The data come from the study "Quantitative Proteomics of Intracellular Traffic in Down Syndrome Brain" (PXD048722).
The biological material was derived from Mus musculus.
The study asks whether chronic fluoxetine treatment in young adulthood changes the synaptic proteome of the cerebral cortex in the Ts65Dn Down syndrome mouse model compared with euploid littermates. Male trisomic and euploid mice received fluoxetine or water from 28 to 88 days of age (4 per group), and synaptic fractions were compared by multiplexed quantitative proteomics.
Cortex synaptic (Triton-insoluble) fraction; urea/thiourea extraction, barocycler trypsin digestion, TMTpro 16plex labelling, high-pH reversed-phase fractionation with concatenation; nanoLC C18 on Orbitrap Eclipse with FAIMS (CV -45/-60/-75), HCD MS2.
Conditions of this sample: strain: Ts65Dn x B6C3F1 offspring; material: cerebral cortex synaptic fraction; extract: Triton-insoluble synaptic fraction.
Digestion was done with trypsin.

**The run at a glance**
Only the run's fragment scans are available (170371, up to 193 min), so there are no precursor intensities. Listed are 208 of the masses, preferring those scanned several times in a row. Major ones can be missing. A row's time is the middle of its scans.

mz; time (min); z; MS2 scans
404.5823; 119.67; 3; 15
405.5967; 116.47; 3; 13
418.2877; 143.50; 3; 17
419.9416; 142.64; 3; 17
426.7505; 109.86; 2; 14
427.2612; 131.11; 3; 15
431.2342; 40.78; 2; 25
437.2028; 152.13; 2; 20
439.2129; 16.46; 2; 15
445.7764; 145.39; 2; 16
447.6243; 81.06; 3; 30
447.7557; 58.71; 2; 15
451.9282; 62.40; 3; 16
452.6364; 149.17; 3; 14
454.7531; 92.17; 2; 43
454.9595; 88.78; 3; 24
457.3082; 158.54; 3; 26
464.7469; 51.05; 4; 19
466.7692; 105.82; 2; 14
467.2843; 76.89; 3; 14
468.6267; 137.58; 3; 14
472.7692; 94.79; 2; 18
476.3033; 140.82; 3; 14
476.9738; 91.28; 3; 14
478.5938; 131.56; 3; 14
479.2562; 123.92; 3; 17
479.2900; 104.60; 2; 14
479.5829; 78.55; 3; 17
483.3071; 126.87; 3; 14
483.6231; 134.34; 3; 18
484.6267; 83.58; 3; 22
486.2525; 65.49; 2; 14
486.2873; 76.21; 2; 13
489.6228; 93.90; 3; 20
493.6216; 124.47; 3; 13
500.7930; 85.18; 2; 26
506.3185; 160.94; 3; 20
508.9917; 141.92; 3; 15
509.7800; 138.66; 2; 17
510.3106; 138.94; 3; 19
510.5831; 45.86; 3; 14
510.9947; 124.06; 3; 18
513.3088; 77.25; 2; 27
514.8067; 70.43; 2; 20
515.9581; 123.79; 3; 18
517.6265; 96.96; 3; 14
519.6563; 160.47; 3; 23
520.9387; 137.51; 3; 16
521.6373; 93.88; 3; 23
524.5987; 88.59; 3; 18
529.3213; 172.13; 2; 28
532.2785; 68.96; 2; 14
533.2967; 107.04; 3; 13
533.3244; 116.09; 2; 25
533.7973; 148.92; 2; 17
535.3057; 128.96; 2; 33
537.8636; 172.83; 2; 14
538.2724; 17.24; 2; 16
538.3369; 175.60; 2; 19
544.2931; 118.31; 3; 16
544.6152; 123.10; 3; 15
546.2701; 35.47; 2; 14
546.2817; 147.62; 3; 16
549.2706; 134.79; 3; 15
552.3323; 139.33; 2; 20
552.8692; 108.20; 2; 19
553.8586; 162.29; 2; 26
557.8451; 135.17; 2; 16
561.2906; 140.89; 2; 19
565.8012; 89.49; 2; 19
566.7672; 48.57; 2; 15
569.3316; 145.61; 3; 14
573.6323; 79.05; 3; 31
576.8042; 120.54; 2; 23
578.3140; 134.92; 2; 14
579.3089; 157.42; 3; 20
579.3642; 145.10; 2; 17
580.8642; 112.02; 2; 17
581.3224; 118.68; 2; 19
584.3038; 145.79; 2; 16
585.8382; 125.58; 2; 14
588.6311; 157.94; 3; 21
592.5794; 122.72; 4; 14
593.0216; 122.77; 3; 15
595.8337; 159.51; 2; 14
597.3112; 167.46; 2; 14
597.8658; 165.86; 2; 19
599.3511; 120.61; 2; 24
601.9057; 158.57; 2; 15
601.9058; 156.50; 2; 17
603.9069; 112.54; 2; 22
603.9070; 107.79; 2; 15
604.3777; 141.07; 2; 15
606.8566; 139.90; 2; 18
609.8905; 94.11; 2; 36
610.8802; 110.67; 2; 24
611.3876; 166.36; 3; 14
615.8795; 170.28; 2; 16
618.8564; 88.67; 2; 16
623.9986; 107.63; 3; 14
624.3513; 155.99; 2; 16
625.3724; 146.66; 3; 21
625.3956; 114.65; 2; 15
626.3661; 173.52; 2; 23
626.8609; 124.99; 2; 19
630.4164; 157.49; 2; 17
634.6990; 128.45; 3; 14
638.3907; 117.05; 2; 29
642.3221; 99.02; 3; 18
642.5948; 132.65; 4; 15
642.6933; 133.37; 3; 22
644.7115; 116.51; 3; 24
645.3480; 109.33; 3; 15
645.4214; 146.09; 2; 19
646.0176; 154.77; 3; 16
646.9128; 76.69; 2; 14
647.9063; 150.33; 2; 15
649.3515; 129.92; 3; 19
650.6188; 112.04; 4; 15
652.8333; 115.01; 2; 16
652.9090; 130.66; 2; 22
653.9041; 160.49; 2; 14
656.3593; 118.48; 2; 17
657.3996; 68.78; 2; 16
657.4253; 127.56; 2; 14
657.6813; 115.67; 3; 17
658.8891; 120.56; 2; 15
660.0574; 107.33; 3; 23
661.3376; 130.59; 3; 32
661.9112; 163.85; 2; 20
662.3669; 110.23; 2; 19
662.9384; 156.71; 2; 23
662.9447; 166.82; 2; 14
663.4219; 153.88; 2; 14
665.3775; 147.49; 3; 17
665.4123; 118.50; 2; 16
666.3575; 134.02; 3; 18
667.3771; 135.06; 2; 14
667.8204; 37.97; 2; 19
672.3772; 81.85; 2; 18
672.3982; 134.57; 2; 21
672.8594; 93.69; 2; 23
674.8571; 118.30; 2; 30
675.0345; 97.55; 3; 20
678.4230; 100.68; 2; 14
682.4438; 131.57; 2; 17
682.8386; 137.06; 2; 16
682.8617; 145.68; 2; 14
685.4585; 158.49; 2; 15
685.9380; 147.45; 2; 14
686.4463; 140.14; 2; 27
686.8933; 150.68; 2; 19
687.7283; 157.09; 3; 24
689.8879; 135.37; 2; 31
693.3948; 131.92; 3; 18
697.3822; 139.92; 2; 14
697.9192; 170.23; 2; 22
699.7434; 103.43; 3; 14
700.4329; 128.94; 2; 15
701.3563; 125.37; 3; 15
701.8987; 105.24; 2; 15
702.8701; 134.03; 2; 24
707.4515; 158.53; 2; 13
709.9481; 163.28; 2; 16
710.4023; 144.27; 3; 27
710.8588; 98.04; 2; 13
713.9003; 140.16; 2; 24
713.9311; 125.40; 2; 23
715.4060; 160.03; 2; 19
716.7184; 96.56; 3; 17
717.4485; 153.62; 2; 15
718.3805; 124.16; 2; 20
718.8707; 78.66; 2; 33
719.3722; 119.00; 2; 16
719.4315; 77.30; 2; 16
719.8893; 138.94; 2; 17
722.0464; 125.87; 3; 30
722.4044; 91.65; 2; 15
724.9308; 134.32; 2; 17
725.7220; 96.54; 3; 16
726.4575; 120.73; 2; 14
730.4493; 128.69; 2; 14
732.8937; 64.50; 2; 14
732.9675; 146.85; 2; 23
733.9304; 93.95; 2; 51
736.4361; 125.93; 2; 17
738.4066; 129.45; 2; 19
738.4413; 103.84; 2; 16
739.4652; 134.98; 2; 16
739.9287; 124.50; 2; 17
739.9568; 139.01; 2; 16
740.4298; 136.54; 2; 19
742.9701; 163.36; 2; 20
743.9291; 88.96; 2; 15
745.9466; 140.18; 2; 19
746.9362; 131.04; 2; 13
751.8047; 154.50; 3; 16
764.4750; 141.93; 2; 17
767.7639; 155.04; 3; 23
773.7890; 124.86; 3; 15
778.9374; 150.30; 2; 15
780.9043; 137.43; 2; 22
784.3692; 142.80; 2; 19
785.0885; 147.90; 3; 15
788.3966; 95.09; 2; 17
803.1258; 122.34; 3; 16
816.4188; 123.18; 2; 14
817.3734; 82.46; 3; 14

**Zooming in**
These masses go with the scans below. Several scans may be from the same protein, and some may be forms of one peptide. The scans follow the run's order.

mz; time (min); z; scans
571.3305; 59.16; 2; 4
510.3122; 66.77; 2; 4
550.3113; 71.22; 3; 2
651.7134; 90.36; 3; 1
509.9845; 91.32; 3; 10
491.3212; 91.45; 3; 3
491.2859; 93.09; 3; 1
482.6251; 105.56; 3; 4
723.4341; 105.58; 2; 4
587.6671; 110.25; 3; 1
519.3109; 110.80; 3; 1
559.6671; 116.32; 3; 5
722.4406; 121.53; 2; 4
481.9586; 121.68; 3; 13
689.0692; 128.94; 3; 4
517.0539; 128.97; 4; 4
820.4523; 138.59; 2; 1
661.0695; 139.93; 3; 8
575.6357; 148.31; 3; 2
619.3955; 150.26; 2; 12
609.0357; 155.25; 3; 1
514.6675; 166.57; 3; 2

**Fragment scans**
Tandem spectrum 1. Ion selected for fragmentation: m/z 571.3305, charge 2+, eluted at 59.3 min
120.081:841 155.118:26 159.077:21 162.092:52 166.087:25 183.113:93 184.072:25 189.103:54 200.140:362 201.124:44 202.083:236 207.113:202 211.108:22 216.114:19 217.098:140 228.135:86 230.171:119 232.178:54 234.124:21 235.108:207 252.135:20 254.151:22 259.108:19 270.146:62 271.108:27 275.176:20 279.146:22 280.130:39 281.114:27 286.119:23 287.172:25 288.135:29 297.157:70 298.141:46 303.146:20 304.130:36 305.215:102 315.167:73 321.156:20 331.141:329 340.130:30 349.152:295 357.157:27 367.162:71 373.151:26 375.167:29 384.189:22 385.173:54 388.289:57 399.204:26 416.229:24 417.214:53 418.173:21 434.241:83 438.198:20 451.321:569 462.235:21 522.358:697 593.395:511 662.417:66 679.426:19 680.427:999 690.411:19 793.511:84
Assignments: {"y1": 451.321, "y2": 522.358, "y3": 593.395, "y4": 680.427, "y5": 793.511, "b2": 235.108, "b3": 349.152, "b4": 462.235, "y4-H2O": 662.417, "b2-H2O": 217.098, "b3-H2O": 331.141, "a2": 207.113, "a3": 321.156, "a4": 434.241, "int. SA": 159.077, "int. IS-H2O": 183.113, "int. SN-H2O": 184.072, "int. NI-CO": 200.140, "int. IS": 201.124, "int. SN": 202.083, "int. NI": 228.135, "int. SNI-H2O": 297.157, "int. SNI": 315.167, "imm. F": 120.081, "tag ion": 305.215}
Peptide: FSNISAAK(+304.21), probability 0.99
Source protein: T-complex protein 1 subunit delta (Cct4, P80315)

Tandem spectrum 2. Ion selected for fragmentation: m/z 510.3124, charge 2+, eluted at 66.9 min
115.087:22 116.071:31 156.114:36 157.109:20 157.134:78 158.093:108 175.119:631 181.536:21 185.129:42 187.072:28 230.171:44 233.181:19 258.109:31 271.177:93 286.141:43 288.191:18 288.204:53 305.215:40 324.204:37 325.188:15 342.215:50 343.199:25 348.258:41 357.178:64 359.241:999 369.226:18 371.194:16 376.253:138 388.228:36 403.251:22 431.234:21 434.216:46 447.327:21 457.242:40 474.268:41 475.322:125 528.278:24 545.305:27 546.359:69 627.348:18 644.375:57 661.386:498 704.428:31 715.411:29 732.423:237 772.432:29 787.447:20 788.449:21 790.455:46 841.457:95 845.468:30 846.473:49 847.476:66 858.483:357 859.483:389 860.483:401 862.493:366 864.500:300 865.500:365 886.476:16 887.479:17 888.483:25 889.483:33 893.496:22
Assignments: {"y1": 175.119, "y2": 288.204, "y3": 359.241, "y4": 474.268, "y5": 545.305, "y6": 644.375, "b1": 376.253, "b2": 475.322, "b3": 546.359, "b4": 661.386, "b5": 732.423, "y1-H2O": 157.109, "y1-NH3": 158.093, "y2-NH3": 271.177, "y3-NH3": 342.215, "y4-NH3": 457.242, "y5-NH3": 528.278, "y6-NH3": 627.348, "a1": 348.258, "a2": 447.327, "a5": 704.428, "int. AI-CO": 157.134, "int. AI": 185.129, "int. AD": 187.072, "int. ADA": 258.109, "int. VAD": 286.141, "int. VADA": 357.178, "int. ADAI": 371.194, "tag ion": 305.215}
Peptide: (+304.21)-AVADAIR, probability 0.99
Source protein: T-complex protein 1 subunit delta (Cct4, P80315)

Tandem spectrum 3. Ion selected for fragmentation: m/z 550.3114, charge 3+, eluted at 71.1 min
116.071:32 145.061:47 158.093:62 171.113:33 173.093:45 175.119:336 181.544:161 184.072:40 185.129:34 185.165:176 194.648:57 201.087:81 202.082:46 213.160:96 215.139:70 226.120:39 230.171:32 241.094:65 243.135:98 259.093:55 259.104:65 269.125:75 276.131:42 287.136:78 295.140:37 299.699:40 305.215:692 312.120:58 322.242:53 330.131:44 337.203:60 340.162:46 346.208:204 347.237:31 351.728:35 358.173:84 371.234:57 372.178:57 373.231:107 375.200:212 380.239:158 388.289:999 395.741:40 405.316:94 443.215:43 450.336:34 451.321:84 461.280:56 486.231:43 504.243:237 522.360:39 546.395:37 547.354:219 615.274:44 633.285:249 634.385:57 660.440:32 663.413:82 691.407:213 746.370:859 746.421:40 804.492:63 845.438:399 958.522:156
Assignments: {"y1": 175.119, "y3": 375.200, "y4": 504.243, "y5": 633.285, "y6": 746.370, "y7": 845.438, "y8": 958.522, "b2": 145.061, "b3": 259.104, "b4": 691.407, "b4++": 346.208, "b5": 804.492, "y1-NH3": 158.093, "y2-NH3": 287.136, "y3-NH3": 358.173, "y4-H2O": 486.231, "y5-H2O": 615.274, "b3-H2O": 241.094, "b4-H2O++": 337.203, "a4": 663.413, "int. EA-CO": 173.093, "int. SN-H2O": 184.072, "int. LV-CO": 185.165, "int. EA": 201.087, "int. SN": 202.082, "int. LV": 213.160, "int. IE-CO": 215.139, "int. IE": 243.135, "int. EE": 259.093, "int. EEA-H2O": 312.120, "int. EEA": 330.131, "int. IEE": 372.178, "int. IEEA": 443.215, "int. K(+304.21)L": 546.395, "int. NK(+304.21)": 547.354, "int. SNK(+304.21)": 634.385, "int. NK(+304.21)L": 660.440, "tag ion": 305.215}
Peptide: GSNK(+304.21)LVIEEAER, probability 0.99
Source protein: T-complex protein 1 subunit delta (Cct4, P80315)

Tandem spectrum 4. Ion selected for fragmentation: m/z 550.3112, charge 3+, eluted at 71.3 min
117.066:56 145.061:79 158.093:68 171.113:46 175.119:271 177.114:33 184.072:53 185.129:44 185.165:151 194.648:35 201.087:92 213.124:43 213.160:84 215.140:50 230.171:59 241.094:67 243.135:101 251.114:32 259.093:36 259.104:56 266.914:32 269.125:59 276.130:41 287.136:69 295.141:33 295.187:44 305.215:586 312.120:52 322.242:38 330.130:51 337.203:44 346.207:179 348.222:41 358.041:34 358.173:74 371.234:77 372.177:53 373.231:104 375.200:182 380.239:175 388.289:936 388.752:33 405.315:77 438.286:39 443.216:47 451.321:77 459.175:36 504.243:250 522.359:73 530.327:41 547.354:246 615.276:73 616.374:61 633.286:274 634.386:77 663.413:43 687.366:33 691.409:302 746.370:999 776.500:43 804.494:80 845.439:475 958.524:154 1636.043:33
The same precursor as scan 3 and at about the same time. Shared peaks include scan 3's b5, y1, y3, y4, y5, y6, y7 and y8.
Assignments: {"y1": 175.119, "y3": 375.200, "y4": 504.243, "y5": 633.286, "y6": 746.370, "y7": 845.439, "y8": 958.524, "b2": 145.061, "b3": 259.104, "b4": 691.409, "b4++": 346.207, "b5": 804.494, "y1-NH3": 158.093, "y2-NH3": 287.136, "y3-NH3": 358.173, "y5-H2O": 615.276, "b3-H2O": 241.094, "b4-H2O++": 337.203, "a2": 117.066, "a4": 663.413, "a5": 776.500, "int. LV-CO": 185.165, "int. EA": 201.087, "int. LV": 213.160, "int. IE-CO": 215.140, "int. IE": 243.135, "int. EE": 259.093, "int. EEA-H2O": 312.120, "int. EEA": 330.130, "int. IEE": 372.177, "int. IEEA": 443.216, "int. EEAE": 459.175, "int. NK(+304.21)": 547.354, "int. SNK(+304.21)-H2O": 616.374, "int. SNK(+304.21)": 634.386, "tag ion": 305.215}
Peptide: GSNK(+304.21)LVIEEAER, probability 0.99
Source protein: T-complex protein 1 subunit delta (Cct4, P80315)

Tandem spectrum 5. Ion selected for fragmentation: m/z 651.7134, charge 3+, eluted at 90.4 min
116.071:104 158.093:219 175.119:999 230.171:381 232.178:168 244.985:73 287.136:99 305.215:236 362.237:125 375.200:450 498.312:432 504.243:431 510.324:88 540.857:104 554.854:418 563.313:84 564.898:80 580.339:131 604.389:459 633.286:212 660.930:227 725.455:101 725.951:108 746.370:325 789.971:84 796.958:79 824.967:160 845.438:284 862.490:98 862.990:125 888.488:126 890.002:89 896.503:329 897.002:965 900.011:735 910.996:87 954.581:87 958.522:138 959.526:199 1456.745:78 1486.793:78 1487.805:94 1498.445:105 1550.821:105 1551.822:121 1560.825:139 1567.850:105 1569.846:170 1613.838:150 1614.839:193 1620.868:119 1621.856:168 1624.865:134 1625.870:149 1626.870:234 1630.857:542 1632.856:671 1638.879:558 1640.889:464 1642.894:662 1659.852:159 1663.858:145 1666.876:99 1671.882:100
Against scan 3, the neutral mass is about 304.21 Da heavier. Shared peaks include scan 3's y1, y3, y4, y5, y6, y7 and y8. Shifted by that mass, divided by the ion's charge: that scan's b3 to 563.313, b4++ to 498.312.
Assignments: {"y1": 175.119, "y3": 375.200, "y4": 504.243, "y5": 633.286, "y6": 746.370, "y7": 845.438, "y8": 958.522, "b1": 362.237, "b3": 563.313, "b4++": 498.312, "b5++": 554.854, "b6++": 604.389, "b7++": 660.930, "b8++": 725.455, "b9++": 789.971, "y1-NH3": 158.093, "y2-NH3": 287.136, "tag ion": 305.215, "b8++ M+1": 725.951}
Peptide: (+304.21)-GSNK(+304.21)LVIEEAER, probability 0.99
Source protein: T-complex protein 1 subunit delta (Cct4, P80315)

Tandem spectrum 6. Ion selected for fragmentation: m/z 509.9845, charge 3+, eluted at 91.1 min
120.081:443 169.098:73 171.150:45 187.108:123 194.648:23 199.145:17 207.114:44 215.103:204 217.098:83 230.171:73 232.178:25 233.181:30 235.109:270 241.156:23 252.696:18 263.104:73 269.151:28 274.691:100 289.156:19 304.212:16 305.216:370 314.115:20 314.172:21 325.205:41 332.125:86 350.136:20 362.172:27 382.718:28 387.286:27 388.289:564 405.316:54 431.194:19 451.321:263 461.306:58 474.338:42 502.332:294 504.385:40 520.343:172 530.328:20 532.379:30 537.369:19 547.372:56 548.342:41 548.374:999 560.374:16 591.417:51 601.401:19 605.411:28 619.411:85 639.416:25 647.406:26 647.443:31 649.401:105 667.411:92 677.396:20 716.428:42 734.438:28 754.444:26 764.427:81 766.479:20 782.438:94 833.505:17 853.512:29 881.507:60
Assignments: {"y1": 451.321, "y2": 548.374, "y2++": 274.691, "y3": 647.443, "b2": 215.103, "b3": 362.172, "b5": 881.507, "b4-H2O": 431.194, "a2": 187.108, "a5": 853.512, "int. DFS-H2O": 332.125, "int. DFS": 350.136, "int. SK(+304.21)V-H2O": 601.401, "int. SK(+304.21)V": 619.411, "int. FSK(+304.21)-H2O": 649.401, "int. FSK(+304.21)": 667.411, "int. FSK(+304.21)V": 766.479, "int. DFSK(+304.21)": 782.438, "imm. F": 120.081, "tag ion": 305.216}
Peptide: VDFSK(+304.21)VPK(+304.21), probability 0.95
Source protein: Acetyl-CoA acetyltransferase, mitochondrial (Acat1, Q8QZT1)

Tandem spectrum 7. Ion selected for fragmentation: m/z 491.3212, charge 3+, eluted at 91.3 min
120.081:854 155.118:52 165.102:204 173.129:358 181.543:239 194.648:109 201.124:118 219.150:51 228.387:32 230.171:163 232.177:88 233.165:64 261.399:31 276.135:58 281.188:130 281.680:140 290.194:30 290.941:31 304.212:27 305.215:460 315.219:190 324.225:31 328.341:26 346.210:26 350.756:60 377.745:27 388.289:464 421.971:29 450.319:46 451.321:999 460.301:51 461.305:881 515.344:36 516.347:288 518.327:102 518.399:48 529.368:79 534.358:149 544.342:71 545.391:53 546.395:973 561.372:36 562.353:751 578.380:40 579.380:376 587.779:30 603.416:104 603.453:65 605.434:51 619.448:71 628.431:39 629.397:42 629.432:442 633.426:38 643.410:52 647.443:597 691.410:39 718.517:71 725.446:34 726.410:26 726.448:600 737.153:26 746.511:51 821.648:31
Assignments: {"y1": 451.321, "y2": 579.380, "y2++": 290.194, "y3": 726.448, "b2": 546.395, "b3": 647.443, "b3++": 324.225, "b4": 746.511, "y2-H2O": 561.372, "y2-NH3": 562.353, "y2-NH3++": 281.680, "b2-NH3": 529.368, "b3-H2O": 629.432, "b3-H2O++": 315.219, "a2": 518.399, "a3": 619.448, "a4": 718.517, "int. TV-CO": 173.129, "int. TV": 201.124, "int. FQ": 276.135, "int. K(+304.21)T-H2O": 516.347, "int. K(+304.21)T": 534.358, "int. K(+304.21)TV": 633.426, "imm. F": 120.081, "tag ion": 305.215}
Peptide: LK(+304.21)TVFQK(+304.21), probability 0.90
Source protein: Acetyl-CoA acetyltransferase, mitochondrial (Acat1, Q8QZT1) (or a close relative)

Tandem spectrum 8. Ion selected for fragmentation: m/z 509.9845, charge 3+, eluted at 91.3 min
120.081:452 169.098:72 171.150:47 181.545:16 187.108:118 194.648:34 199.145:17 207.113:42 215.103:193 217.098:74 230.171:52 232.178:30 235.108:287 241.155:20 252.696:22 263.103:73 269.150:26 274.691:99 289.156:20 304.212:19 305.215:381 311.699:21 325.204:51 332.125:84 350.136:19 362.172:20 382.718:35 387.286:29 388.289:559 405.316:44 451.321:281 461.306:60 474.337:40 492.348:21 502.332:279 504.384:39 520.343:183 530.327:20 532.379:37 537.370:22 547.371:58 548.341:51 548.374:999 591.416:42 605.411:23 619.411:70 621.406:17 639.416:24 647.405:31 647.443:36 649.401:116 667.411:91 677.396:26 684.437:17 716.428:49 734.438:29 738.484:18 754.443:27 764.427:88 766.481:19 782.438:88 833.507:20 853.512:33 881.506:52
The same precursor as scan 6 and at about the same time. The peaks in common include that scan's b2, b3, b5, y1, y2, y2++ and y3.
Assignments: {"y1": 451.321, "y2": 548.374, "y2++": 274.691, "y3": 647.443, "b2": 215.103, "b3": 362.172, "b5": 881.506, "a2": 187.108, "a5": 853.512, "int. DFS-H2O": 332.125, "int. DFS": 350.136, "int. SK(+304.21)V": 619.411, "int. FSK(+304.21)-H2O": 649.401, "int. FSK(+304.21)": 667.411, "int. FSK(+304.21)V": 766.481, "int. DFSK(+304.21)": 782.438, "imm. F": 120.081, "tag ion": 305.215}
Peptide: VDFSK(+304.21)VPK(+304.21), probability 0.95
Source protein: Acetyl-CoA acetyltransferase, mitochondrial (Acat1, Q8QZT1)

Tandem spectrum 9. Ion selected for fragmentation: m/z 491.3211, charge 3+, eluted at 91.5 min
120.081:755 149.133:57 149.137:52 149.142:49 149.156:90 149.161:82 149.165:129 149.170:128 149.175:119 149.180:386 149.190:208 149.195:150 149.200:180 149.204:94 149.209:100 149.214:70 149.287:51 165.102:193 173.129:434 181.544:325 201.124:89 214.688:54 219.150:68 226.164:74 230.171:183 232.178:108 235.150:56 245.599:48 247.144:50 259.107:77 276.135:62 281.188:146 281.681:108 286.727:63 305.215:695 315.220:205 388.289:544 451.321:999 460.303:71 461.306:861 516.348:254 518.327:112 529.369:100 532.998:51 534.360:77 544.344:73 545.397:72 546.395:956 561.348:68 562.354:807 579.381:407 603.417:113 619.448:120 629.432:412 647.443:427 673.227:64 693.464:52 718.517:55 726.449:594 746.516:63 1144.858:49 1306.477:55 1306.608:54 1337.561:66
Same precursor as scan 7 and at about the same time. Recurring here: that scan's b2, b3, b4, y1, y2 and y3.
Assignments: {"y1": 451.321, "y1++": 226.164, "y2": 579.381, "y3": 726.449, "b2": 546.395, "b3": 647.443, "b4": 746.516, "y2-NH3": 562.354, "y2-NH3++": 281.681, "b2-NH3": 529.369, "b3-H2O": 629.432, "b3-H2O++": 315.220, "a3": 619.448, "a4": 718.517, "int. TV-CO": 173.129, "int. TV": 201.124, "int. VF-CO": 219.150, "int. VF": 247.144, "int. FQ": 276.135, "int. K(+304.21)T-H2O": 516.348, "int. K(+304.21)T": 534.360, "imm. F": 120.081, "tag ion": 305.215}
Peptide: LK(+304.21)TVFQK(+304.21), probability 0.95
Source protein: Acetyl-CoA acetyltransferase, mitochondrial (Acat1, Q8QZT1) (or a close relative)

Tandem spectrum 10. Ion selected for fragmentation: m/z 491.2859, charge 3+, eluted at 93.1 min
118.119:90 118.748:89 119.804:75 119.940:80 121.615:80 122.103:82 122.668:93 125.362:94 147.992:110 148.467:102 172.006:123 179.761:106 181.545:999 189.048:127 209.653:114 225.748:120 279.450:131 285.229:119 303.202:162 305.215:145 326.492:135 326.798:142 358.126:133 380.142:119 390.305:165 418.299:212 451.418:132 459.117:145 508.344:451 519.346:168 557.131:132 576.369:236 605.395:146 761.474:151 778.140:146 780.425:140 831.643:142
Assignments: {"y2": 508.344, "y3": 605.395, "y3++": 303.202, "b1": 418.299, "b2": 519.346, "b3": 576.369, "b5": 780.425, "a1": 390.305, "tag ion": 305.215}
Peptide: (+304.21)-ITGCTSPGK(+304.21), probability 0.99
Source protein: T-complex protein 1 subunit delta (Cct4, P80315)

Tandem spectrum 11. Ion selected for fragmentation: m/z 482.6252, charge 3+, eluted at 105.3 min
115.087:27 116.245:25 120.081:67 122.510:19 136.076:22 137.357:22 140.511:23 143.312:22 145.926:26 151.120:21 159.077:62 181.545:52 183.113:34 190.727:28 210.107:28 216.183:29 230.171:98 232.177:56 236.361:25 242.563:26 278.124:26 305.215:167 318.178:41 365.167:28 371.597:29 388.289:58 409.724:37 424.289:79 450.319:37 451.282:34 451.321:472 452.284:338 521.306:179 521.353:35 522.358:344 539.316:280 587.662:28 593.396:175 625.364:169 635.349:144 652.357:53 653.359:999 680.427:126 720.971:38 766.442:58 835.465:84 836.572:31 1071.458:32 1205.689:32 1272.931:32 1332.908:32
Compared with scan 1, the neutral mass is about 304.21 Da heavier. Shared peaks include scan 1's y1, y2, y3 and y4. Shifted by that mass: that scan's b2 to 539.316, b3 to 653.359, b4 to 766.442.
Assignments: {"y1": 451.321, "y2": 522.358, "y3": 593.396, "y4": 680.427, "b1": 452.284, "b2": 539.316, "b3": 653.359, "b4": 766.442, "b2-H2O": 521.306, "b3-H2O": 635.349, "b5-H2O": 835.465, "a1": 424.289, "a3": 625.364, "int. SA": 159.077, "imm. F": 120.081, "tag ion": 305.215}
Peptide: (+304.21)-FSNISAAK(+304.21), probability 0.99
Source protein: T-complex protein 1 subunit delta (Cct4, P80315)

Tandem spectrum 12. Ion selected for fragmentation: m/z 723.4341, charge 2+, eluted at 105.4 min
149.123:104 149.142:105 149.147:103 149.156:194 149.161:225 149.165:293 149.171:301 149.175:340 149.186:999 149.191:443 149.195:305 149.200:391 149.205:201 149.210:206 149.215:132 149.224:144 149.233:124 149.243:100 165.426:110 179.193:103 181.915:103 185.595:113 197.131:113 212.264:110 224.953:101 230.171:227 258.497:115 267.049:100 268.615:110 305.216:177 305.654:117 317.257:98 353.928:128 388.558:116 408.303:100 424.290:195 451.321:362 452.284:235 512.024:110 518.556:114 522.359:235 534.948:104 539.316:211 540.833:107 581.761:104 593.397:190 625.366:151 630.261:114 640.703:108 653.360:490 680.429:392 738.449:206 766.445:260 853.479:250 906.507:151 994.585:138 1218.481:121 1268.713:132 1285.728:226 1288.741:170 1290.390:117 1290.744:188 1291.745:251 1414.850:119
The same neutral mass as scan 11, in a different charge state and at about the same time. Shared peaks include scan 11's b1, b2, b3, b4, y1, y2, y3 and y4.
Assignments: {"y1": 451.321, "y2": 522.359, "y3": 593.397, "y4": 680.429, "y7": 994.585, "b1": 452.284, "b2": 539.316, "b3": 653.360, "b4": 766.445, "b5": 853.479, "b6-H2O": 906.507, "a1": 424.290, "a3": 625.366, "a4": 738.449, "tag ion": 305.216}
Peptide: (+304.21)-FSNISAAK(+304.21), probability 0.99
Source protein: T-complex protein 1 subunit delta (Cct4, P80315)

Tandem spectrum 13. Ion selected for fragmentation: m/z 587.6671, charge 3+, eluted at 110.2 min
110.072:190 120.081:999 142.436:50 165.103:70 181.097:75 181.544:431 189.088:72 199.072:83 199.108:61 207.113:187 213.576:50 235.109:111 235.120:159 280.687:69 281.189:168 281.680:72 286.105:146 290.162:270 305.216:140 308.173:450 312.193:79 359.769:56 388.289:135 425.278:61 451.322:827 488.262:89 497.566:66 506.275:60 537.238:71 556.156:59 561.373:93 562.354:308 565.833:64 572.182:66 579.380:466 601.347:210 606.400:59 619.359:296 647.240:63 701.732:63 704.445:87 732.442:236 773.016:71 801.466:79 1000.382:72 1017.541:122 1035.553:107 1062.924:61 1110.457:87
Assignments: {"y1": 451.322, "y2": 579.380, "b3": 308.173, "b5": 506.275, "b6": 619.359, "b7": 732.442, "b10": 1035.553, "y2-H2O": 561.373, "y2-NH3": 562.354, "y2-NH3++": 281.680, "b3-H2O": 290.162, "b5-H2O": 488.262, "b6-H2O": 601.347, "b8-H2O": 801.466, "b10-H2O": 1017.541, "a7": 704.445, "int. PT-H2O": 181.097, "int. PT": 199.108, "int. SF-CO": 207.113, "int. SF": 235.109, "int. HP": 235.120, "int. PTI": 312.193, "int. PTII": 425.278, "imm. H": 110.072, "imm. F": 120.081, "tag ion": 305.216}
Peptide: GIHPTIISESFQK(+304.21), probability 0.99
Source protein: T-complex protein 1 subunit delta (Cct4, P80315)

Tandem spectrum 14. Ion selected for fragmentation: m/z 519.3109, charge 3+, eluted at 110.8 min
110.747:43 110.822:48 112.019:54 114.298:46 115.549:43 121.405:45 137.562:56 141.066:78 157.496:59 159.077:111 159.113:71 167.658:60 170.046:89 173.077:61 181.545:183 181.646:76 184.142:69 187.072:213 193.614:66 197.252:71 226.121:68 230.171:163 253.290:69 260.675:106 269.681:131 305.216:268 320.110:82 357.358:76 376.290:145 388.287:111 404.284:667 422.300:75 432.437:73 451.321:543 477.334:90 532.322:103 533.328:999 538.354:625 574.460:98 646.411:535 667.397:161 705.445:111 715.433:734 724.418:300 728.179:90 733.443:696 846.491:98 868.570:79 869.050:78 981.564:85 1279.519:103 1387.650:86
Assignments: {"y1": 451.321, "y2": 538.354, "y2++": 269.681, "y3": 667.397, "y4": 724.418, "b1": 404.284, "b2": 533.328, "b3": 646.411, "b4": 733.443, "y2-H2O++": 260.675, "b4-H2O": 715.433, "a1": 376.290, "a4": 705.445, "int. GE-CO": 159.077, "int. GE": 187.072, "tag ion": 305.216}
Peptide: (+304.21)-VELSVGESK(+304.21), probability 0.99
Source protein: Neural cell adhesion molecule 2 (Ncam2, O35136)

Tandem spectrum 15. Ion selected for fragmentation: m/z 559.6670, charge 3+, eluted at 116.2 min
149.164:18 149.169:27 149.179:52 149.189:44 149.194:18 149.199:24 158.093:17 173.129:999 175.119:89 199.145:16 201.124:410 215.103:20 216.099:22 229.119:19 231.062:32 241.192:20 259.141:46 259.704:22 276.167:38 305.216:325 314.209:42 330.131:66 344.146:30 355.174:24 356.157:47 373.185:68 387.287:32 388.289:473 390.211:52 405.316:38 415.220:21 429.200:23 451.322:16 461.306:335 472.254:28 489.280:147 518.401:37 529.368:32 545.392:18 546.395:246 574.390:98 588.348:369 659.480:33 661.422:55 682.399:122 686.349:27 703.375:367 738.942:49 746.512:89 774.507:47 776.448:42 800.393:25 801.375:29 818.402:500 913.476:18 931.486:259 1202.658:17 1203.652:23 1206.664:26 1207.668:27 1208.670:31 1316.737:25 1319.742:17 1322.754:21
Assignments: {"y1": 175.119, "y2": 276.167, "y3": 390.211, "y4": 489.280, "y5": 588.348, "y6": 703.375, "y7": 818.402, "y8": 931.486, "y9++": 682.399, "y10++": 738.942, "b2": 201.124, "b3": 314.209, "b4": 746.512, "y1-NH3": 158.093, "y2-NH3": 259.141, "y3-NH3": 373.185, "y4-NH3": 472.254, "y6-NH3": 686.349, "y7-H2O": 800.393, "y7-NH3": 801.375, "y8-H2O": 913.476, "a2": 173.129, "int. VV": 199.145, "int. DV": 215.103, "int. NT": 216.099, "int. ID": 229.119, "int. DD": 231.062, "int. DDV": 330.131, "int. IDD": 344.146, "int. DDVV": 429.200, "int. LK(+304.21)-CO": 518.401, "int. LK(+304.21)": 546.395, "int. ILK(+304.21)": 659.480, "int. K(+304.21)ID": 661.422, "int. LK(+304.21)ID": 774.507, "int. K(+304.21)IDD": 776.448, "tag ion": 305.216}
Peptide: SILK(+304.21)IDDVVNTR, probability 0.99
Source protein: T-complex protein 1 subunit delta (Cct4, P80315)

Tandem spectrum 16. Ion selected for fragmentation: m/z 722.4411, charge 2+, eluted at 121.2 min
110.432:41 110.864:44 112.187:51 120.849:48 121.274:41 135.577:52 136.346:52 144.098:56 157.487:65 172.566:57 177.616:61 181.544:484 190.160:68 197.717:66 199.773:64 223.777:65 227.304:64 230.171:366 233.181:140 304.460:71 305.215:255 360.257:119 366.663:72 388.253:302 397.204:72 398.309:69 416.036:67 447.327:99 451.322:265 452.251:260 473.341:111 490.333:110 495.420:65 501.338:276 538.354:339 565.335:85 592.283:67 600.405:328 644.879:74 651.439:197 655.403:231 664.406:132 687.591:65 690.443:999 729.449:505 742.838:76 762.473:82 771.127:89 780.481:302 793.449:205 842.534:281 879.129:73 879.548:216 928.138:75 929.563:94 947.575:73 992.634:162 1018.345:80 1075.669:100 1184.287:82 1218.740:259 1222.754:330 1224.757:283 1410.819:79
Assignments: {"y1": 451.322, "y2": 538.354, "y3": 651.439, "y4": 780.481, "y5": 879.548, "y6": 992.634, "b1": 452.251, "b2": 565.335, "b3": 664.406, "b4": 793.449, "y4-H2O": 762.473, "b2-CH4SO": 501.338, "b3-CH4SO": 600.405, "b4-CH4SO": 729.449, "b5-CH4SO": 842.534, "b6-CH4SO": 929.563, "parent-CH4SO++": 690.443, "tag ion": 305.215}
Peptide: (+304.21)-M(+15.99)LVELSK(+304.21), probability 0.99
Source protein: T-complex protein 1 subunit delta (Cct4, P80315)

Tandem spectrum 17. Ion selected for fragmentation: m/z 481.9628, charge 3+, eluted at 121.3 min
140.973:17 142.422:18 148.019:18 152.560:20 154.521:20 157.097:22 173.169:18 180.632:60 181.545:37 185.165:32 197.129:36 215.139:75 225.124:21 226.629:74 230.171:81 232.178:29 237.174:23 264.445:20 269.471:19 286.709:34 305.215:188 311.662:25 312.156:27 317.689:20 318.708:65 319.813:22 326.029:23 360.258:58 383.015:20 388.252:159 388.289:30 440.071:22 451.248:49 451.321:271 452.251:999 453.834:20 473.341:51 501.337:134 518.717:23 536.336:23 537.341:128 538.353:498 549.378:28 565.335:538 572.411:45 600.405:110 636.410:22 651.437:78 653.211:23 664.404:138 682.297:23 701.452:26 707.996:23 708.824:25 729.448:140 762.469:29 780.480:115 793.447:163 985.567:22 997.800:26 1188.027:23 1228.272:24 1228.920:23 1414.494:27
Same neutral mass as scan 16, at another charge and at about the same time. The peaks in common include scan 16's b1, b2, b3, b4, y1, y2, y3 and y4.
Assignments: {"y1": 451.321, "y2": 538.353, "y3": 651.437, "y4": 780.480, "b1": 452.251, "b2": 565.335, "b3": 664.404, "b4": 793.447, "y4-H2O": 762.469, "b2-CH4SO": 501.337, "b3-CH4SO": 600.405, "b4-CH4SO": 729.448, "a2": 537.341, "a3": 636.410, "tag ion": 305.215}
Peptide: (+304.21)-M(+15.99)LVELSK(+304.21), probability 0.99
Source protein: T-complex protein 1 subunit delta (Cct4, P80315)

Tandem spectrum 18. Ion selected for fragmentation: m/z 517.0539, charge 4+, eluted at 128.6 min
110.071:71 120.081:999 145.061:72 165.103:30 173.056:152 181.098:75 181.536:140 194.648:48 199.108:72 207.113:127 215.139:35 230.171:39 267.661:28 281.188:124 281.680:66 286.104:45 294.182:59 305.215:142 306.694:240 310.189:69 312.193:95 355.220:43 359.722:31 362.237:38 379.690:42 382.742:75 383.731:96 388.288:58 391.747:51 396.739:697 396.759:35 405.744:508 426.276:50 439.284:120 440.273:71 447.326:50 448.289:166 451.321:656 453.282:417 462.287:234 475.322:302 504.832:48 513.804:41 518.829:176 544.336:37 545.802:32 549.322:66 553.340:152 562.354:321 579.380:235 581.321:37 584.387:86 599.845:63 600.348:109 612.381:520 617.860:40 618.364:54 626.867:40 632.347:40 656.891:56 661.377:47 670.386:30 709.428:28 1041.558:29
Compared with scan 13, the neutral mass is about 304.21 Da heavier. Recurring here: scan 13's y1 and y2. Moved by the same mass: scan 13's b3 to 612.381.
Assignments: {"y1": 451.321, "y2": 579.380, "b1": 362.237, "b2": 475.322, "b3": 612.381, "b3++": 306.694, "b4": 709.428, "b4++": 355.220, "b5++": 405.744, "b6++": 462.287, "b7++": 518.829, "b9++": 626.867, "b10++": 670.386, "y2-NH3++": 281.680, "b5-H2O++": 396.739, "b6-H2O++": 453.282, "b8-H2O++": 553.340, "b9-H2O++": 617.860, "b10-H2O++": 661.377, "a2": 447.326, "a3": 584.387, "int. PT-H2O": 181.098, "int. PT": 199.108, "int. TI": 215.139, "int. PTI-H2O": 294.182, "int. PTI": 312.193, "imm. H": 110.071, "imm. F": 120.081, "tag ion": 305.215, "b9-H2O++ M+1": 618.364}
Peptide: (+304.21)-GIHPTIISESFQK(+304.21), probability 0.99
Source protein: T-complex protein 1 subunit delta (Cct4, P80315)

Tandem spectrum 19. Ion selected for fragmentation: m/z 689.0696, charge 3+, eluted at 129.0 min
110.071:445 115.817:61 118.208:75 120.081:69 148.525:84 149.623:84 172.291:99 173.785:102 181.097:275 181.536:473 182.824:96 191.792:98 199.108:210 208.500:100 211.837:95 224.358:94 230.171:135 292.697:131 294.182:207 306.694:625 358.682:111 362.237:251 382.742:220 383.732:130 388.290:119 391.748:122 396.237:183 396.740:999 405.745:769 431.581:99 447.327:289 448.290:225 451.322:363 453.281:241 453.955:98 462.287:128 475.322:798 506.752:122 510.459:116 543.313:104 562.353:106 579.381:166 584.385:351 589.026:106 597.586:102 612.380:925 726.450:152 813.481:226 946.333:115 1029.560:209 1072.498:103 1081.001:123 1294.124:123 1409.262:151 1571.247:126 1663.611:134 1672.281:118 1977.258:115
Same neutral mass as scan 18, at another charge and at about the same time. The peaks in common include that scan's b1, b2, b3, b3++, b5++, b6++, y1 and y2.
Assignments: {"y1": 451.322, "y2": 579.381, "y3": 726.450, "y4": 813.481, "y6": 1029.560, "b1": 362.237, "b2": 475.322, "b3": 612.380, "b3++": 306.694, "b5++": 405.745, "b6++": 462.287, "b5-H2O++": 396.740, "b6-H2O++": 453.281, "a2": 447.327, "a3": 584.385, "int. PT-H2O": 181.097, "int. PT": 199.108, "imm. H": 110.071, "imm. F": 120.081}
Peptide: (+304.21)-GIHPTIISESFQK(+304.21), probability 0.99
Source protein: T-complex protein 1 subunit delta (Cct4, P80315)

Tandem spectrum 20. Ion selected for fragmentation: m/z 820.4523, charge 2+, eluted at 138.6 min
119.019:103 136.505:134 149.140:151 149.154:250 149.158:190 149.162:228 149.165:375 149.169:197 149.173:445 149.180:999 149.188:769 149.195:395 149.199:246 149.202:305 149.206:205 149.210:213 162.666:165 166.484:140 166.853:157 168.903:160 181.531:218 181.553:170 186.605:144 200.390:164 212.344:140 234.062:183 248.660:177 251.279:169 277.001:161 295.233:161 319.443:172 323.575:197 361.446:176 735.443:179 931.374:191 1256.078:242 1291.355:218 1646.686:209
Assignments: -
Peptide: not identified

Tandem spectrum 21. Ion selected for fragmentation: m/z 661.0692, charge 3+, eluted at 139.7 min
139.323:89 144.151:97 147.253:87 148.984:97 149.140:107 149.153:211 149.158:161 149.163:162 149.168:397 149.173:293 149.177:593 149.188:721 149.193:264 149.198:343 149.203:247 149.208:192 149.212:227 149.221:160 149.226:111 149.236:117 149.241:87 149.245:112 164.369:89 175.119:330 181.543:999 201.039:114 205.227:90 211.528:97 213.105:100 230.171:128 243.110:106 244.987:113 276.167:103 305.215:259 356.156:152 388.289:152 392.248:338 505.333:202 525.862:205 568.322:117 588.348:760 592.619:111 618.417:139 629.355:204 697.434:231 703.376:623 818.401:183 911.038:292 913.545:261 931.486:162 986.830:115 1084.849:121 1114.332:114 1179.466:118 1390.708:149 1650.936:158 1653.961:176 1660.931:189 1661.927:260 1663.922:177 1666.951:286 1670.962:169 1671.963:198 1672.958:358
Against scan 15, this peptide measures about 304.21 Da heavier. Recurring here: that scan's y1, y2, y5, y6, y7 and y8. Shifted by that mass: scan 15's b2 to 505.333, b3 to 618.417.
Assignments: {"y1": 175.119, "y2": 276.167, "y5": 588.348, "y6": 703.376, "y7": 818.401, "y8": 931.486, "b1": 392.248, "b2": 505.333, "b3": 618.417, "b4++": 525.862, "b7++": 697.434, "tag ion": 305.215}
Peptide: (+304.21)-SILK(+304.21)IDDVVNTR, probability 0.99
Source protein: T-complex protein 1 subunit delta (Cct4, P80315)

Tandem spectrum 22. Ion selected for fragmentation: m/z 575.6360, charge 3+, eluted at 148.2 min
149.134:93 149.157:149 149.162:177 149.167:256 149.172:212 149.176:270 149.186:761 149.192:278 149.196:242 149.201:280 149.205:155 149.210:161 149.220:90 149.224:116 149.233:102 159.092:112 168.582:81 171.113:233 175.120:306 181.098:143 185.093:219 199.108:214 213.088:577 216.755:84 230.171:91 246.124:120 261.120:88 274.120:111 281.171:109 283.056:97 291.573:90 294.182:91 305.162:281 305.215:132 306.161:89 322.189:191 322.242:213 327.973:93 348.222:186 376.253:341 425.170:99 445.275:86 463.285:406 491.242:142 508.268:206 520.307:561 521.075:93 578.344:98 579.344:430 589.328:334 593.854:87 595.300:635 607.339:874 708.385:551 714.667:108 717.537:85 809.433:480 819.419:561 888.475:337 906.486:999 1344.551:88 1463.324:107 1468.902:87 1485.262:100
Assignments: {"y1": 175.120, "y2": 322.189, "y3": 508.268, "y4": 595.300, "y5": 708.385, "y6": 809.433, "y7": 906.486, "b1": 376.253, "b2": 463.285, "b3": 520.307, "b4": 607.339, "b6": 819.419, "y2-NH3": 305.162, "y3-NH3": 491.242, "y3-NH3++": 246.124, "y7-H2O": 888.475, "b2-H2O": 445.275, "b4-H2O": 589.328, "a4": 579.344, "int. PT-CO": 171.113, "int. PT-H2O": 181.098, "int. SP": 185.093, "int. PT": 199.108, "int. PD": 213.088, "int. SW": 274.120, "imm. W": 159.092, "tag ion": 305.215}
Peptide: (+304.21)-ASGSPDPTISWFR, probability 0.99
Source protein: Neural cell adhesion molecule 2 (Ncam2, O35136)

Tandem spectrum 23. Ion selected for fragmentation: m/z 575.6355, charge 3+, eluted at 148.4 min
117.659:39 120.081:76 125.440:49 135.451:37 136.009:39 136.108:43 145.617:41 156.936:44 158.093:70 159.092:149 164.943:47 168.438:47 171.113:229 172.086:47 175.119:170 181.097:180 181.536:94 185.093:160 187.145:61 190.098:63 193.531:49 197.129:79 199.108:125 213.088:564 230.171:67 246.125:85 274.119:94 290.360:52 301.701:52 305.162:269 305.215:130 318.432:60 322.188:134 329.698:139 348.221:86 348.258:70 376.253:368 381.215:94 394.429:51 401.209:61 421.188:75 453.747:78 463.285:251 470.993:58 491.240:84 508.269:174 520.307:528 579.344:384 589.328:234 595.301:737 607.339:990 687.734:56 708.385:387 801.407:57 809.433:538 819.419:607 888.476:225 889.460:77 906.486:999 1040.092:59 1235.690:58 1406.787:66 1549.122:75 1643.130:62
Same precursor as scan 22 and at about the same time. The peaks in common include scan 22's b6, y1, y2, y3, y4, y5, y6 and y7.
Assignments: {"y1": 175.119, "y2": 322.188, "y3": 508.269, "y4": 595.301, "y5": 708.385, "y6": 809.433, "y7": 906.486, "y7++": 453.747, "b1": 376.253, "b2": 463.285, "b3": 520.307, "b4": 607.339, "b6": 819.419, "y1-NH3": 158.093, "y2-NH3": 305.162, "y3-NH3": 491.240, "y3-NH3++": 246.125, "y7-H2O": 888.476, "y7-NH3": 889.460, "b4-H2O": 589.328, "b6-H2O": 801.407, "a1": 348.258, "a4": 579.344, "int. PT-CO": 171.113, "int. PT-H2O": 181.097, "int. SP": 185.093, "int. PT": 199.108, "int. PD": 213.088, "int. SW": 274.119, "int. SWF": 421.188, "imm. F": 120.081, "imm. W": 159.092, "tag ion": 305.215}
Peptide: (+304.21)-ASGSPDPTISWFR, probability 0.99
Source protein: Neural cell adhesion molecule 2 (Ncam2, O35136)

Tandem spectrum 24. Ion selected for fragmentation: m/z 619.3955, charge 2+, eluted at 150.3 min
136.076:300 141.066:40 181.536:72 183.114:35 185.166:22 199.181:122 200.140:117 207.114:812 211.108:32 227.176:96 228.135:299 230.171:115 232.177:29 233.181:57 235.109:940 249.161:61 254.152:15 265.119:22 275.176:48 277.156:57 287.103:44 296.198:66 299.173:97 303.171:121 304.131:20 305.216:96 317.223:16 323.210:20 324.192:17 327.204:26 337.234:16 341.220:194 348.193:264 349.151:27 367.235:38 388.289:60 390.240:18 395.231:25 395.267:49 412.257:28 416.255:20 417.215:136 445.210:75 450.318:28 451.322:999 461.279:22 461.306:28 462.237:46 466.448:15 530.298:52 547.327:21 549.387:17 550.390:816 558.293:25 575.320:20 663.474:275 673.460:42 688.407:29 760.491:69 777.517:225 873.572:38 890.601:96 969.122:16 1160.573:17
Assignments: {"y1": 451.322, "y2": 550.390, "y3": 663.474, "y4": 777.517, "y5": 890.601, "b2": 235.109, "b3": 348.193, "b4": 461.279, "b5": 575.320, "b6": 688.407, "y4-NH3": 760.491, "y5-NH3": 873.572, "b5-NH3": 558.293, "a2": 207.114, "a5": 547.327, "int. IL-CO": 199.181, "int. LN-CO": 200.140, "int. IL": 227.176, "int. LN": 228.135, "int. YI-CO": 249.161, "int. YI": 277.156, "int. NLV": 327.204, "int. ILN": 341.220, "int. YIL": 390.240, "imm. Y": 136.076, "tag ion": 305.216}
Peptide: AYILNLVK(+304.21), probability 0.99
Source protein: T-complex protein 1 subunit delta (Cct4, P80315)

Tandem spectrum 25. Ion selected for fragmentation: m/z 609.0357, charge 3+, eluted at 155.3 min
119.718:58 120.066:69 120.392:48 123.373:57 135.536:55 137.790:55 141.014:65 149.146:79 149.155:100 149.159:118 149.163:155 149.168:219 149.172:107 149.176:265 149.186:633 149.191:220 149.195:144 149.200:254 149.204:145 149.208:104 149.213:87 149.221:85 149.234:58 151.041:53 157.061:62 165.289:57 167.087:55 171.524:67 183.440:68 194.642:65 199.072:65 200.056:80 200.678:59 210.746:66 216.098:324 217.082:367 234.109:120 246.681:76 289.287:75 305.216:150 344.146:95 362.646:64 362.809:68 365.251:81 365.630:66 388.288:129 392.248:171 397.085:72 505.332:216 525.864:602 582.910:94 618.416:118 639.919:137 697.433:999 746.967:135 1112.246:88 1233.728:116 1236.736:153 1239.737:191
Relative to scan 21, the neutral mass is about 156.10 Da lighter. Shared peaks include scan 21's b1, b2, b3, b4++ and b7++. Shifted by that mass: that scan's y2 to 120.066 (y1 here).
Assignments: {"y1": 120.066, "y2": 234.109, "b1": 392.248, "b2": 505.332, "b3": 618.416, "b4++": 525.864, "b6++": 639.919, "b7++": 697.433, "b8++": 746.967, "y2-H2O": 216.098, "y2-NH3": 217.082, "int. IDD": 344.146, "tag ion": 305.216}
Peptide: (+304.21)-SILK(+304.21)IDDVVNT, probability 0.99
Source protein: T-complex protein 1 subunit delta (Cct4, P80315)

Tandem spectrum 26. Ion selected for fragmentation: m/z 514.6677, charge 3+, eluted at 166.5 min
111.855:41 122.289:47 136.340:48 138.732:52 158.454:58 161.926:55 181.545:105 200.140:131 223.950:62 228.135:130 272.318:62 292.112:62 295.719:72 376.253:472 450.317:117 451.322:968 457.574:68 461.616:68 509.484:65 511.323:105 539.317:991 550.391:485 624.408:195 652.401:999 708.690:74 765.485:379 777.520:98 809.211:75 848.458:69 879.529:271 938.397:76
Against scan 24, the neutral mass is about 304.20 Da heavier. The peaks in common include that scan's y1, y2 and y4. Moved by the same mass: that scan's b2 to 539.317, b3 to 652.401, b4 to 765.485, b5 to 879.529.
Assignments: {"y1": 451.322, "y2": 550.391, "y4": 777.520, "b1": 376.253, "b2": 539.317, "b3": 652.401, "b4": 765.485, "b5": 879.529, "a2": 511.323, "a3": 624.408, "int. LN-CO": 200.140, "int. LN": 228.135}
Peptide: (+304.21)-AYILNLVK(+304.21), probability 0.99
Source protein: T-complex protein 1 subunit delta (Cct4, P80315)

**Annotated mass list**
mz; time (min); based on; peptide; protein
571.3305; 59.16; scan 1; FSNISAAK(+304.21); Cct4
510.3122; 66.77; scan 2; (+304.21)-AVADAIR; Cct4
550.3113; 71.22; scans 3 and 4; GSNK(+304.21)LVIEEAER; Cct4
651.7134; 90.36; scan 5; (+304.21)-GSNK(+304.21)LVIEEAER; Cct4
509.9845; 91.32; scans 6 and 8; VDFSK(+304.21)VPK(+304.21); Acat1
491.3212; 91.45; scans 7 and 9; LK(+304.21)TVFQK(+304.21); Acat1 (or a close relative)
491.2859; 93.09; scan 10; (+304.21)-ITGCTSPGK(+304.21); Cct4
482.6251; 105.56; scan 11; (+304.21)-FSNISAAK(+304.21); Cct4
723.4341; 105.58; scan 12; (+304.21)-FSNISAAK(+304.21); Cct4
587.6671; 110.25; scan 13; GIHPTIISESFQK(+304.21); Cct4
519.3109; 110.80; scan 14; (+304.21)-VELSVGESK(+304.21); Ncam2
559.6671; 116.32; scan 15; SILK(+304.21)IDDVVNTR; Cct4
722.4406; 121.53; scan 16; (+304.21)-M(+15.99)LVELSK(+304.21); Cct4
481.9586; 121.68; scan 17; (+304.21)-M(+15.99)LVELSK(+304.21); Cct4
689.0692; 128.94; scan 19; (+304.21)-GIHPTIISESFQK(+304.21); Cct4
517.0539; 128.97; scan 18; (+304.21)-GIHPTIISESFQK(+304.21); Cct4
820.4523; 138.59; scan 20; unlabelled; -
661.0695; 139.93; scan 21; (+304.21)-SILK(+304.21)IDDVVNTR; Cct4
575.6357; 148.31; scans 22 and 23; (+304.21)-ASGSPDPTISWFR; Ncam2
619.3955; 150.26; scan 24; AYILNLVK(+304.21); Cct4
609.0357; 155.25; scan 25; (+304.21)-SILK(+304.21)IDDVVNT; Cct4
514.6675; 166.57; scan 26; (+304.21)-AYILNLVK(+304.21); Cct4

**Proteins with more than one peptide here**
- Scans 1, 2, 3, 4, 5, 10, 11, 12, 13, 15, 16, 17, 18, 19, 21, 24, 25 and 26: 9 peptides of T-complex protein 1 subunit delta (Cct4, P80315). These scans cover residues 35-49, 90-96, 127-139, 281-288, 376-384, 392-403 and 528-539 of its 539 residues.
- Scans 6, 7, 8 and 9: 2 peptides of Acetyl-CoA acetyltransferase, mitochondrial (Acat1, Q8QZT1). These scans cover residues 256-270 of its 424 residues. 1 of the peptides could also come from a close relative.
- Scans 14, 22 and 23: 2 peptides of Neural cell adhesion molecule 2 (Ncam2, O35136). These scans cover residues 30-38 and 234-246 of its 837 residues.